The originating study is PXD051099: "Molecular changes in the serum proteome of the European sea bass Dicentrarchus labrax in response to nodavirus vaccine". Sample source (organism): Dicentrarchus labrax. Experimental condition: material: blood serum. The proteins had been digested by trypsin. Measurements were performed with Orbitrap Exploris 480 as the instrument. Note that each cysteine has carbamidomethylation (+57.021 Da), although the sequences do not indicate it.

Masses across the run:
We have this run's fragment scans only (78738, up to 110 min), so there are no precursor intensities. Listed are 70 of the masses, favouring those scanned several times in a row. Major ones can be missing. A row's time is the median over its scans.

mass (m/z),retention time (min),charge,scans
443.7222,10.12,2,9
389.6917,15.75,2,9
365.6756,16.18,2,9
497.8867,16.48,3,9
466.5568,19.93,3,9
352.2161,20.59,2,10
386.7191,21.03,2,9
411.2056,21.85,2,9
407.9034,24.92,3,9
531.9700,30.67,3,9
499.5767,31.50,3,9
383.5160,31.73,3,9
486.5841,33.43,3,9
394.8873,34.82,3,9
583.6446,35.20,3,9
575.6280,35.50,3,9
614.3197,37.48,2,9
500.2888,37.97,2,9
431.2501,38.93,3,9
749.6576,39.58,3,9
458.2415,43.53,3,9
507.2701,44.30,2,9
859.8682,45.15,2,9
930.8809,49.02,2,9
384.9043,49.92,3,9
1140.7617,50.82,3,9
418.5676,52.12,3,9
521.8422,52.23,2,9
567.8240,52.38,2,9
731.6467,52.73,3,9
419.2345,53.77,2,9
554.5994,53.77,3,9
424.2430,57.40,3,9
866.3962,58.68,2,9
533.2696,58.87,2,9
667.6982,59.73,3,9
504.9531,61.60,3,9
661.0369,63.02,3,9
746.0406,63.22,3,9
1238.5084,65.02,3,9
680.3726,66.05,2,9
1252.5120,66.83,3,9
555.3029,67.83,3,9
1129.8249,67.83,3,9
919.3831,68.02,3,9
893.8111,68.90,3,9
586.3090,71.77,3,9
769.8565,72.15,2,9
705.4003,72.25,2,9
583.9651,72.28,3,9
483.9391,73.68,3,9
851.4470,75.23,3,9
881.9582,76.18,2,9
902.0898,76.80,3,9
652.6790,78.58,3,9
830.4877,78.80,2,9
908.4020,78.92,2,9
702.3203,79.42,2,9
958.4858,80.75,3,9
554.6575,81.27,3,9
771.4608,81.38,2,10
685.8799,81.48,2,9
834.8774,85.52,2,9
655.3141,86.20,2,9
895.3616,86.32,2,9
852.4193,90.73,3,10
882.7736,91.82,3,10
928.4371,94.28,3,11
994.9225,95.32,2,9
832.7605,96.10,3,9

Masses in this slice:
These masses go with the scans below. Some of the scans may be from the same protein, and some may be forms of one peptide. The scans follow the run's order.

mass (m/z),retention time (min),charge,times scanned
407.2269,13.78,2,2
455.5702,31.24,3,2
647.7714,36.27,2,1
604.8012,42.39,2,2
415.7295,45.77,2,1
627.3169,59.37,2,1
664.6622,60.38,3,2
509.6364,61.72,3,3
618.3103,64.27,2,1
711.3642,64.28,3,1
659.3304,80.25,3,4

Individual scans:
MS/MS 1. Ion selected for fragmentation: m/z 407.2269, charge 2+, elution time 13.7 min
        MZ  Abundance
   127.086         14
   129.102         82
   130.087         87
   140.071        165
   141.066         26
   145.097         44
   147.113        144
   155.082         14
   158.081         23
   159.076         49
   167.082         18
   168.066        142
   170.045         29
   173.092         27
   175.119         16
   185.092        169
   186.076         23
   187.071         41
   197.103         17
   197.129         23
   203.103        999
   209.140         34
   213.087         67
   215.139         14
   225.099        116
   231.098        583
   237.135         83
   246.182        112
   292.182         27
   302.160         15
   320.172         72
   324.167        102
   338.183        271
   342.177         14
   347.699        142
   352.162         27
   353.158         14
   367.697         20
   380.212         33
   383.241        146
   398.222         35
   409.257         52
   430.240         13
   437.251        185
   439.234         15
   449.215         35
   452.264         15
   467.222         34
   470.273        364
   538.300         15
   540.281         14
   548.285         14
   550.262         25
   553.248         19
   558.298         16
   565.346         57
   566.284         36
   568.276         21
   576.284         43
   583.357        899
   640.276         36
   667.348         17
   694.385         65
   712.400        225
Match: TEISHVK (confidence 99%)
Protein: Ig-like domain-containing protein (A0A8C4HRT4)
Matched peaks:
  203.103 a2
  583.357 y5
  231.098 b2
  470.273 y4
  338.183 internal ISH
  712.400 y6
  437.251 internal ISHV
  383.241 y3
  147.113 y1
  347.699 y6-H2O++
  225.099 internal SH
  246.182 y2
  324.167 internal SHV
  130.087 y1-NH3
  237.135 internal HV
  129.102 y1-H2O
  320.172 internal ISH-H2O
  213.087 b2-H2O
  694.385 y6-H2O
  565.346 y5-H2O
  398.222 parent-H2O++
  209.140 internal HV-CO
  467.222 internal EISH
  292.182 y5++
  550.262 b5-H2O
  568.276 b5
  667.348 b6
  197.103 internal SH-CO
  452.264 y4-H2O
  540.281 a5

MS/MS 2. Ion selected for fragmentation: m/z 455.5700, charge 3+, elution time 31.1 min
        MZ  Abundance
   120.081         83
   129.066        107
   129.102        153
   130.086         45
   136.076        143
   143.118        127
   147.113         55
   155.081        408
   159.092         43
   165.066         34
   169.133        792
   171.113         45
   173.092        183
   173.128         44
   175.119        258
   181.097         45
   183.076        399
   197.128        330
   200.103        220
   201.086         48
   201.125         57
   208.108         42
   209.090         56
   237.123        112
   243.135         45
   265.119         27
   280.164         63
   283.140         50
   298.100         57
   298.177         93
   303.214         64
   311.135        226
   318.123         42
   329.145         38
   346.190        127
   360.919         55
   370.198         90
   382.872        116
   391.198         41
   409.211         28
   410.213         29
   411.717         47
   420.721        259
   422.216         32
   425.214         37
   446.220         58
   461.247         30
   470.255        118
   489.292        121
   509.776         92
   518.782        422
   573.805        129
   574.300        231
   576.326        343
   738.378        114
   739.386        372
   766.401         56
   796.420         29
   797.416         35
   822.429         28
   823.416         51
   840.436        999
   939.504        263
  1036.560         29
Match: EAQPVTYSWKR (confidence 99%)
Protein: Ig-like domain-containing protein (A0A8C4HRT4)
Matched peaks:
  840.436 y6
  169.133 internal PV-CO
  518.782 y8++
  183.076 b2-H2O
  739.386 y5
  576.326 y4
  197.128 internal PV
  939.504 y7
  420.721 y6++
  175.119 y1
  574.300 y9-NH3++
  311.135 b3-H2O
  200.103 internal AQ
  173.092 a2
  136.076 Y immonium
  573.805 y9-H2O++
  346.190 y8+++
  489.292 y3
  470.255 y7++
  237.123 internal TY-CO
  298.177 internal PVT
  509.776 y8-H2O++
  370.198 y5++
  303.214 y2
  280.164 internal PVT-H2O
  201.125 internal VT
  823.416 y6-NH3
  201.086 b2
  411.717 y6-H2O++
  173.128 internal VT-CO
  159.092 W immonium
  329.145 b3
  461.247 y7-H2O++
  1036.560 y8
  822.429 y6-H2O
  265.119 internal TY

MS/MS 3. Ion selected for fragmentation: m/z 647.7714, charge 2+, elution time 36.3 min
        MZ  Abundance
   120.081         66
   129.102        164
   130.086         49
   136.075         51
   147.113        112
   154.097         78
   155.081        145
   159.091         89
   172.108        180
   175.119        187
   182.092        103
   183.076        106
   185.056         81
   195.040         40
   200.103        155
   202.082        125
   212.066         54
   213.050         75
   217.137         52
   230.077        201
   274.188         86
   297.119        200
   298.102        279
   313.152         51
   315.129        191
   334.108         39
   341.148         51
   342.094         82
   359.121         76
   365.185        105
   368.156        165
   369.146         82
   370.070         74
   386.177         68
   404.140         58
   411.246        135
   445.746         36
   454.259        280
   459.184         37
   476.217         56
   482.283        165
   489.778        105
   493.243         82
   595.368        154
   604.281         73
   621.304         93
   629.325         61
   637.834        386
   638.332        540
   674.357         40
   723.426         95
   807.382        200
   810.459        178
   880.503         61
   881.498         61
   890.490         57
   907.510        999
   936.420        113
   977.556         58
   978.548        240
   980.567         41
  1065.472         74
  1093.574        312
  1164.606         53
Match: DNEEWQQSMK (confidence 99%)
Protein: Ig-like domain-containing protein (A0A8C4HRT4)
Matched peaks:
  230.077 b2
  807.382 y6
  129.102 y1-H2O
  202.082 a2
  936.420 y7
  147.113 y1
  365.185 y3
  621.304 y5
  159.091 W immonium
  342.094 b3-NH3
  493.243 y4
  359.121 b3
  213.050 b2-NH3
  1065.472 y8
  604.281 y5-NH3
  476.217 y4-NH3
  212.066 b2-H2O
  130.086 y1-NH3

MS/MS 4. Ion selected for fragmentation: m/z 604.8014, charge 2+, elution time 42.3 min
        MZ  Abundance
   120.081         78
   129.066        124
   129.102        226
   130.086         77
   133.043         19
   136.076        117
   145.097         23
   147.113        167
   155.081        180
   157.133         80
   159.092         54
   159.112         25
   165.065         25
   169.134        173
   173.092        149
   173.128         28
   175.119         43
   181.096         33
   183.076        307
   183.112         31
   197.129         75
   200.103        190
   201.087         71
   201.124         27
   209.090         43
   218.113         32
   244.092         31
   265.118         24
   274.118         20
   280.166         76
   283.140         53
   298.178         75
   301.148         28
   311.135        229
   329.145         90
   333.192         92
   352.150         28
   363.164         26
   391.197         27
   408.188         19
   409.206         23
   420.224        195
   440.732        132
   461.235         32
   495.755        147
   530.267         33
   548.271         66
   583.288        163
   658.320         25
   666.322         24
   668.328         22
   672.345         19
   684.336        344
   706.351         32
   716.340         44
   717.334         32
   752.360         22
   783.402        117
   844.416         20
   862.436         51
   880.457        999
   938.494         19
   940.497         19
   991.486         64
Against scan 2, this peptide measures about 156.10 Da lighter. Recurring here: that scan's b2 and b3. Shifted by that mass: that scan's y2 to 147.113 (y1 here), y3 to 333.192 (y2 here), y4 to 420.224 (y3 here), y5 to 583.288 (y4 here), y6 to 684.336 (y5 here).
Match: EAQPVTYSWK (confidence 99%)
Protein: Ig-like domain-containing protein (A0A8C4HRT4)
Matched peaks:
  880.457 y7
  684.336 y5
  183.076 b2-H2O
  311.135 b3-H2O
  129.102 y1-H2O
  420.224 y3
  200.103 internal AQ
  169.134 internal PV-CO
  147.113 y1
  583.288 y4
  173.092 a2
  495.755 y8-H2O++
  440.732 y7++
  136.076 Y immonium
  783.402 y6
  333.192 y2
  329.145 b3
  130.086 y1-NH3
  280.166 internal PVT-H2O
  197.129 internal PV
  298.178 internal PVT
  201.087 b2
  548.271 internal PVTYS
  991.486 y8-NH3
  159.092 W immonium
  183.112 internal VT-H2O
  352.150 internal TYS
  173.128 internal VT-CO
  301.148 a3
  201.124 internal VT
  265.118 internal TY
  666.322 y5-H2O
  274.118 internal SW
  408.188 b4-H2O

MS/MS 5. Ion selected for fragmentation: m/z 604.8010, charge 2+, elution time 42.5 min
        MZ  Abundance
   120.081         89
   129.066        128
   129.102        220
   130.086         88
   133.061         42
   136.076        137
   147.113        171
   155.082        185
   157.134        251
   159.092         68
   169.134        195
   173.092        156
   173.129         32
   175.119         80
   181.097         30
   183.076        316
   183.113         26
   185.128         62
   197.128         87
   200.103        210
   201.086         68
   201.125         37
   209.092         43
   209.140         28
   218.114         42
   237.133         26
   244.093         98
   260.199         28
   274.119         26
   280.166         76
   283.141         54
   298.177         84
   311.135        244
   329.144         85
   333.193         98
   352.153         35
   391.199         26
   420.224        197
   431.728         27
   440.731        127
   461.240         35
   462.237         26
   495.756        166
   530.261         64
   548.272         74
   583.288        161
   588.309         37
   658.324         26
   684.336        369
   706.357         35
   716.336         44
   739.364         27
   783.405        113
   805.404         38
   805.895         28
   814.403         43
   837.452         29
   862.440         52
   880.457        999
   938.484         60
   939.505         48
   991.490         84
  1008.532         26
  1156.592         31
The same precursor as scan 4 and at about the same time. Recurring here: that scan's y1, y2, y3, y4, y5, y6, y7 and y7++.
Match: EAQPVTYSWK (confidence 99%)
Protein: Ig-like domain-containing protein (A0A8C4HRT4)
Matched peaks:
  880.457 y7
  684.336 y5
  183.076 b2-H2O
  311.135 b3-H2O
  129.102 y1-H2O
  200.103 internal AQ
  420.224 y3
  169.134 internal PV-CO
  147.113 y1
  495.756 y8-H2O++
  583.288 y4
  173.092 a2
  136.076 Y immonium
  440.731 y7++
  783.405 y6
  333.193 y2
  130.086 y1-NH3
  197.128 internal PV
  329.144 b3
  991.490 y8-NH3
  298.177 internal PVT
  280.166 internal PVT-H2O
  548.272 internal PVTYS
  159.092 W immonium
  201.086 b2
  862.440 y7-H2O
  201.125 internal VT
  352.153 internal TYS
  461.240 internal PVTY
  173.129 internal VT-CO
  431.728 y7-H2O++
  274.119 internal SW
  183.113 internal VT-H2O

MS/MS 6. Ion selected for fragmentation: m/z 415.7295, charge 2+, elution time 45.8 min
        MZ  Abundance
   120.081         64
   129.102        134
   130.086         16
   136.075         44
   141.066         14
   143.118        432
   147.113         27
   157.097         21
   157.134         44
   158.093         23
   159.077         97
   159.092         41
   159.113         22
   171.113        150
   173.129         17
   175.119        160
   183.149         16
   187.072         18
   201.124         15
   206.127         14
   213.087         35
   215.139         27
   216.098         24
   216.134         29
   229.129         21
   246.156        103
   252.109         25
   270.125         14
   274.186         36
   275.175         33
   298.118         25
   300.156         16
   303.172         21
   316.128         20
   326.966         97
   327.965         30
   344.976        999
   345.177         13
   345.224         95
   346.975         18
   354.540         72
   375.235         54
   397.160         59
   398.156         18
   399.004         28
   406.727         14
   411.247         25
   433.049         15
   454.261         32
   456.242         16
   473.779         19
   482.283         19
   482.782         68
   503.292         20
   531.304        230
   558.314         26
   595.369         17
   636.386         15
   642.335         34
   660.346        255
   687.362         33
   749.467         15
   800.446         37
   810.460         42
Match: GLEWVAR (confidence 75%)
Protein: Ig-like domain-containing protein (A0A8P4K341), if the peptide is right
Matched peaks:
  143.118 a2
  660.346 y5
  531.304 y4
  175.119 y1
  171.113 b2
  246.156 y2
  345.224 y3
  159.092 W immonium
  642.335 y5-H2O
  158.093 y1-NH3
  229.129 y2-NH3
  300.156 b3
  406.727 parent-H2O++

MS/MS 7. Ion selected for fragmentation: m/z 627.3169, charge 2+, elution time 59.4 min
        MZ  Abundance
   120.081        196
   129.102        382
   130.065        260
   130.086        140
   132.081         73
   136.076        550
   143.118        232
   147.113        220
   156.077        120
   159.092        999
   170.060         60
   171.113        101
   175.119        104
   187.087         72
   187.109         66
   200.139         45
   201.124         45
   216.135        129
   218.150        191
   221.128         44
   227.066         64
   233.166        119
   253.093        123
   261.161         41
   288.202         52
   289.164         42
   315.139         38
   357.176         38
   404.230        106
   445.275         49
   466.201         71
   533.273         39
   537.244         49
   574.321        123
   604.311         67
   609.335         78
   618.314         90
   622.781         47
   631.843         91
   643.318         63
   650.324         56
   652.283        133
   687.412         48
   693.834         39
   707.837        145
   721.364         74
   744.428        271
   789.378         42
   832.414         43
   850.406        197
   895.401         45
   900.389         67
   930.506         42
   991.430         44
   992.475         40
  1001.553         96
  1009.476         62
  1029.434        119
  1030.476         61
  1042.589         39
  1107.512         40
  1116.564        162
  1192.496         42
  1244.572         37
Match: HN(+0.98)GNLLAEWAK (confidence 99%)
Protein: Ig-like domain-containing protein (A0A8C4HRT4)
Matched peaks:
  159.092 W immonium
  129.102 y1-H2O
  147.113 y1
  850.406 b8
  218.150 y2
  1116.564 y10
  130.086 y1-NH3
  253.093 b2
  404.230 y3
  1001.553 y9
  618.314 parent-H2O++
  721.364 b7
  604.311 y5
  650.324 b6
  537.244 b5
  201.124 y2-NH3
  200.139 y2-H2O
  1107.512 b10
  533.273 y4

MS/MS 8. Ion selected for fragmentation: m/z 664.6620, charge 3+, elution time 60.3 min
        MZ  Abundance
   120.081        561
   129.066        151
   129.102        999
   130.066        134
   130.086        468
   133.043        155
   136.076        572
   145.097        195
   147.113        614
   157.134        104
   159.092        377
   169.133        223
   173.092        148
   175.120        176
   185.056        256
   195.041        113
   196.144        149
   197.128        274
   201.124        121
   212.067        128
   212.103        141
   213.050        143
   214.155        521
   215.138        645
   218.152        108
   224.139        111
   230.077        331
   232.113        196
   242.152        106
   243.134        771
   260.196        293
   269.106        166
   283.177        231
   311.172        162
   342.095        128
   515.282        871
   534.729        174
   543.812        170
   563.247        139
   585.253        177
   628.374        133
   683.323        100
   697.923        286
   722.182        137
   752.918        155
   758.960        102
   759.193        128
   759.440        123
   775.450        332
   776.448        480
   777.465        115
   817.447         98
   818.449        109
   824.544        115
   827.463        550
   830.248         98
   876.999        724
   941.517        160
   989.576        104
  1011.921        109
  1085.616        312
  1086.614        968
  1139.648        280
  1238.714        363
Match: DNEEWQQSM(+15.99)KDVLIIK (confidence 90%)
Protein: Ig-like domain-containing protein (A0A8C4HRT4)
Matched peaks:
  129.102 y1-H2O
  147.113 y1
  130.086 y1-NH3
  159.092 W immonium
  230.077 b2
  260.196 y2
  752.918 y12++
  213.050 b2-NH3
  342.095 b3-NH3
  212.067 b2-H2O
  817.447 y13++

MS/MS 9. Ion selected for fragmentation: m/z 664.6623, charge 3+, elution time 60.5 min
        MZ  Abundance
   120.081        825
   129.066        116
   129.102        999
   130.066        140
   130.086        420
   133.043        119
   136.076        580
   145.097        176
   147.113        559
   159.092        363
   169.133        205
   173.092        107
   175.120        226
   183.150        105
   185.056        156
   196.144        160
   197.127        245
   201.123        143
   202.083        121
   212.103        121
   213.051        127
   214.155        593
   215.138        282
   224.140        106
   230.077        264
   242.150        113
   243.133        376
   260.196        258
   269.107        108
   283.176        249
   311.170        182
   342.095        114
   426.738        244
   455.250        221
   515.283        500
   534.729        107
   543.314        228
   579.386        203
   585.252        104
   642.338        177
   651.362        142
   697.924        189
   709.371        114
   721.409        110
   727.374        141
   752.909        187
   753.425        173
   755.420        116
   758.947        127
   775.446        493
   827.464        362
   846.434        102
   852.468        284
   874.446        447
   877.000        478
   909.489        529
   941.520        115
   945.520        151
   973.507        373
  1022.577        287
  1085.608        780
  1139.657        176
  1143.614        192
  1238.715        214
Same precursor as scan 8 and at about the same time. Recurring here: scan 8's b2, y1, y2 and y12++.
Match: DNEEWQQSM(+15.99)KDVLIIK (confidence 90%)
Protein: Ig-like domain-containing protein (A0A8C4HRT4)
Matched peaks:
  129.102 y1-H2O
  147.113 y1
  130.086 y1-NH3
  159.092 W immonium
  230.077 b2
  260.196 y2
  752.909 y12++
  651.362 y11-NH3++
  213.051 b2-NH3
  202.083 a2
  342.095 b3-NH3

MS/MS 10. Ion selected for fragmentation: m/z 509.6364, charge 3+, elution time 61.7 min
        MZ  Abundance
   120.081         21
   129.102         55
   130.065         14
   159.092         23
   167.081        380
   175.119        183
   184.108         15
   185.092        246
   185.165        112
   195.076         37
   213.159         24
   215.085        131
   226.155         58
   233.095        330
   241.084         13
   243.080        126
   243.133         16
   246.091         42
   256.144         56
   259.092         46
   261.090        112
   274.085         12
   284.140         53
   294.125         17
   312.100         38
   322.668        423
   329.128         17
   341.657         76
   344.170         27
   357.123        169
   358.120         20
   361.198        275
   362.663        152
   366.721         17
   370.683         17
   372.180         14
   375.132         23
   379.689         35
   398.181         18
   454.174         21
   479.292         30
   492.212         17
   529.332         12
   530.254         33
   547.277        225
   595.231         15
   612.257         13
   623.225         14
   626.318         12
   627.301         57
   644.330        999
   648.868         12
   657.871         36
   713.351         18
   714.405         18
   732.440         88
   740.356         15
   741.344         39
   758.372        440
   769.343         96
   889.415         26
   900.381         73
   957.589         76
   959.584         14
Match: VIEEVPKPFILSR (confidence 30%)
Protein: Ig-like domain-containing protein (A0A8C4HRT4), if the peptide is right
Matched peaks:
  175.119 y1
  185.165 a2
  732.440 y6
  957.589 y8
  657.871 y11++
  479.292 y8++
  213.159 b2
  120.081 F immonium
  714.405 y12++
  366.721 y6++
  648.868 y11-H2O++

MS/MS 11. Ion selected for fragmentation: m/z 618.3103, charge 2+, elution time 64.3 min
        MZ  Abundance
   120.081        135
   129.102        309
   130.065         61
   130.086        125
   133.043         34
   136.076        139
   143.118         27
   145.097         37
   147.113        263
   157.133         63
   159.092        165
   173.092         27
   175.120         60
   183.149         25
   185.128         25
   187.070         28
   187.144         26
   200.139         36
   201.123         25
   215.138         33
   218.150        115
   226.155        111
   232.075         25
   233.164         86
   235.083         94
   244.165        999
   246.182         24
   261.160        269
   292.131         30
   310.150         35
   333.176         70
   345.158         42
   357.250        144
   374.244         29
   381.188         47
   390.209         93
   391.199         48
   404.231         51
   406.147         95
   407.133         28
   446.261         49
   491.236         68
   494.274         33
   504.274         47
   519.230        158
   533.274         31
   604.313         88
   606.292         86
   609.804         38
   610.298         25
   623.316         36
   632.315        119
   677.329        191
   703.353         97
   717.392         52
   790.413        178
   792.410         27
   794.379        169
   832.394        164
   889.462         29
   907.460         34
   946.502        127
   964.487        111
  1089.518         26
Compared with scan 7, the neutral mass is about 18.01 Da lighter. The peaks in common include scan 7's y1, y2, y3, y4 and y5. Shifted by that mass: scan 7's b2 to 235.083, b5 to 519.230, b6 to 632.315, b7 to 703.353, b8 to 832.394.
Match: HN(-17.03)GNLLAEWAK (confidence 55%) / HNGN(-17.03)LLAEWAK (confidence 20%)
Positional isomers that this scan does not fully resolve.
Protein: Ig-like domain-containing protein (A0A8C4HRT4), if the peptide is right
Matched peaks (top candidate):
  129.102 y1-H2O
  147.113 y1
  159.092 W immonium
  832.394 b8
  519.230 b5
  130.086 y1-NH3
  632.315 b6
  218.150 y2
  703.353 b7
  406.147 b4
  235.083 b2
  604.313 y5
  491.236 a5
  717.392 y6
  404.231 y3
  609.804 parent-NH3++
  200.139 y2-H2O
  533.274 y4
  1089.518 b10
  201.123 y2-NH3

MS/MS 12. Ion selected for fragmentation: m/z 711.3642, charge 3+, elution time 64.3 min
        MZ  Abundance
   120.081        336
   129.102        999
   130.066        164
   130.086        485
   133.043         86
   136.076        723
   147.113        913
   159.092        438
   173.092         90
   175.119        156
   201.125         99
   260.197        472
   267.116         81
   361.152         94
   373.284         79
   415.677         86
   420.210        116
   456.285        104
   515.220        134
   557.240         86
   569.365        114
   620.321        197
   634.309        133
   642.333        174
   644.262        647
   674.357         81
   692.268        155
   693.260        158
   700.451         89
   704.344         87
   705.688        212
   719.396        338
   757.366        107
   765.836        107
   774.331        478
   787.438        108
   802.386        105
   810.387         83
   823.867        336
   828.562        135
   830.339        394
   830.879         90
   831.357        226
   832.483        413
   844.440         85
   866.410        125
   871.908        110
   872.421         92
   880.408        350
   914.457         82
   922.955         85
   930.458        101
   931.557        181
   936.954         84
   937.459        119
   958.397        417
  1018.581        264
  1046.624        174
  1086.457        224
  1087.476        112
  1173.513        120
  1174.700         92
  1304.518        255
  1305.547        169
Match: RDNEEWQQSMKDVLIIK (confidence 99%)
Protein: Ig-like domain-containing protein (A0A8C4HRT4)
Matched peaks:
  129.102 y1-H2O
  147.113 y1
  644.262 b5
  130.086 y1-NH3
  774.331 b12++
  260.197 y2
  159.092 W immonium
  958.397 b7
  830.339 b6
  880.408 b14++
  823.867 b13++
  1304.518 b10
  1086.457 b8
  705.688 parent-NH3+++
  1046.624 y9
  828.562 y7
  515.220 b4
  1173.513 b9
  937.459 b15++ M+1
  871.908 b14-NH3++
  456.285 internal KDVL
  1174.700 y10
  700.451 y6
  415.677 b6++
  936.954 b15++
  373.284 y3

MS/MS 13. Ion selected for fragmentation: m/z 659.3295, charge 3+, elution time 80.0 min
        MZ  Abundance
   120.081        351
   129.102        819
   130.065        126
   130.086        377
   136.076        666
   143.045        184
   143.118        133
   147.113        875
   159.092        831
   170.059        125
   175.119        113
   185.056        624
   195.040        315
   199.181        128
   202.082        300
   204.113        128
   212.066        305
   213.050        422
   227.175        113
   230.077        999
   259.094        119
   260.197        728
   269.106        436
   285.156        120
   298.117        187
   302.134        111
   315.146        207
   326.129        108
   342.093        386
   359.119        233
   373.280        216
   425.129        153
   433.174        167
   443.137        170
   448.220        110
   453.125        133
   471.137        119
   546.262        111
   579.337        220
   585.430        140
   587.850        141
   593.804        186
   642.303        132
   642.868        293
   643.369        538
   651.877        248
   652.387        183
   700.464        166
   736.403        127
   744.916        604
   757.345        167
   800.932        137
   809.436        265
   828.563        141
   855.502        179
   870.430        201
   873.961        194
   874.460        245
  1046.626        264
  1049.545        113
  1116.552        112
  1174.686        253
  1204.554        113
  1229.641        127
Relative to scan 8, this peptide measures about 16.00 Da lighter. Shared peaks include that scan's b2, y1 and y2. Shifted by that mass, divided by the ion's charge: that scan's y12++ to 744.916, y13++ to 809.436.
Match: DNEEWQQSMKDVLIIK (confidence 99%)
Protein: Ig-like domain-containing protein (A0A8C4HRT4)
Matched peaks:
  230.077 b2
  147.113 y1
  159.092 W immonium
  129.102 y1-H2O
  260.197 y2
  744.916 y12++
  643.369 y11-NH3++
  213.050 b2-NH3
  342.093 b3-NH3
  130.086 y1-NH3
  212.066 b2-H2O
  202.082 a2
  642.868 y11-H2O++
  809.436 y13++
  1046.626 y9
  1174.686 y10
  651.877 y11++
  874.460 y14++ M+1
  359.119 b3
  579.337 y10-NH3++
  373.280 y3
  315.146 internal WQ
  873.961 y14++
  700.464 y6
  587.850 y10++
  828.563 y7
  585.430 y5
  800.932 y13-NH3++
  199.181 internal LI-CO
  736.403 y12-NH3++
  471.137 b4-NH3
  259.094 internal EE
  227.175 internal LI

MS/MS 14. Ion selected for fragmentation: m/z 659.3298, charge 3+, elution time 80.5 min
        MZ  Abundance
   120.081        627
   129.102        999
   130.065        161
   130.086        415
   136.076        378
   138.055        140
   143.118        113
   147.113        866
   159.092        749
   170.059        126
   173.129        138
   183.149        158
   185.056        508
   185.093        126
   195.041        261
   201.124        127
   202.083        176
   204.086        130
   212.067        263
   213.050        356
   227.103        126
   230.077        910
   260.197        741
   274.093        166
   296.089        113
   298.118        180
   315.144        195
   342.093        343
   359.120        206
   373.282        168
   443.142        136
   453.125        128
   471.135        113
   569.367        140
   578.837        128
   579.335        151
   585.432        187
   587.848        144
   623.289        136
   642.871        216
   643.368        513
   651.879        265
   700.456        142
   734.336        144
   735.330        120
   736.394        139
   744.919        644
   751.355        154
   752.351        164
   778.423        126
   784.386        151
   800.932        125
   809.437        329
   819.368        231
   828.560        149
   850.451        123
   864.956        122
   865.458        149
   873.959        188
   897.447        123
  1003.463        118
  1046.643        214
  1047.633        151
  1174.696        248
Same precursor as scan 13. The peaks in common include that scan's y7, y9, y10, y10++, y11++, y12++, y13++ and y14++.
Match: DNEEWQQSMKDVLIIK (confidence 99%)
Protein: Ig-like domain-containing protein (A0A8C4HRT4)
Matched peaks:
  129.102 y1-H2O
  230.077 b2
  147.113 y1
  159.092 W immonium
  260.197 y2
  744.919 y12++
  643.368 y11-NH3++
  130.086 y1-NH3
  213.050 b2-NH3
  342.093 b3-NH3
  809.437 y13++
  651.879 y11++
  212.067 b2-H2O
  1174.696 y10
  642.871 y11-H2O++
  1046.643 y9
  359.120 b3
  315.144 internal WQ
  873.959 y14++
  585.432 y5
  202.083 a2
  373.282 y3
  579.335 y10-NH3++
  865.458 y14-NH3++
  828.560 y7
  587.848 y10++
  700.456 y6
  736.394 y12-NH3++
  578.837 y10-H2O++
  800.932 y13-NH3++
  864.956 y14-H2O++
  471.135 b4-NH3

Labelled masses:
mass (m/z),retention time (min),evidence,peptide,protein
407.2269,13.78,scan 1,TEISHVK,Ig-like domain-containing protein (A0A8C4HRT4)
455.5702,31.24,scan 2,EAQPVTYSWKR,Ig-like domain-containing protein (A0A8C4HRT4)
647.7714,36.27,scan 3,DNEEWQQSMK,Ig-like domain-containing protein (A0A8C4HRT4)
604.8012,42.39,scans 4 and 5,EAQPVTYSWK,Ig-like domain-containing protein (A0A8C4HRT4)
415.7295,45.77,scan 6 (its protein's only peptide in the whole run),GLEWVAR (uncertain),"Ig-like domain-containing protein (A0A8P4K341), if the peptide is right (rests on one peptide)"
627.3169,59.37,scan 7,HN(+0.98)GNLLAEWAK,Ig-like domain-containing protein (A0A8C4HRT4)
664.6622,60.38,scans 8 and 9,DNEEWQQSM(+15.99)KDVLIIK,Ig-like domain-containing protein (A0A8C4HRT4)
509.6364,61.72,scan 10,VIEEVPKPFILSR (only a guess),"Ig-like domain-containing protein (A0A8C4HRT4), if the peptide is right"
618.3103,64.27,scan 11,HN(-17.03)GNLLAEWAK (uncertain),"Ig-like domain-containing protein (A0A8C4HRT4), if the peptide is right"
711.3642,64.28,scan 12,RDNEEWQQSMKDVLIIK,Ig-like domain-containing protein (A0A8C4HRT4)
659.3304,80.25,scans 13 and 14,DNEEWQQSMKDVLIIK,Ig-like domain-containing protein (A0A8C4HRT4)

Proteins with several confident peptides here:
- Scans 1, 2, 3, 4, 5, 7, 8, 9, 12, 13 and 14: 7 peptides of Ig-like domain-containing protein (A0A8C4HRT4). These scans cover residues 51-61 and 148-181 of its 215 residues. Scans 10 and 11 may belong here too.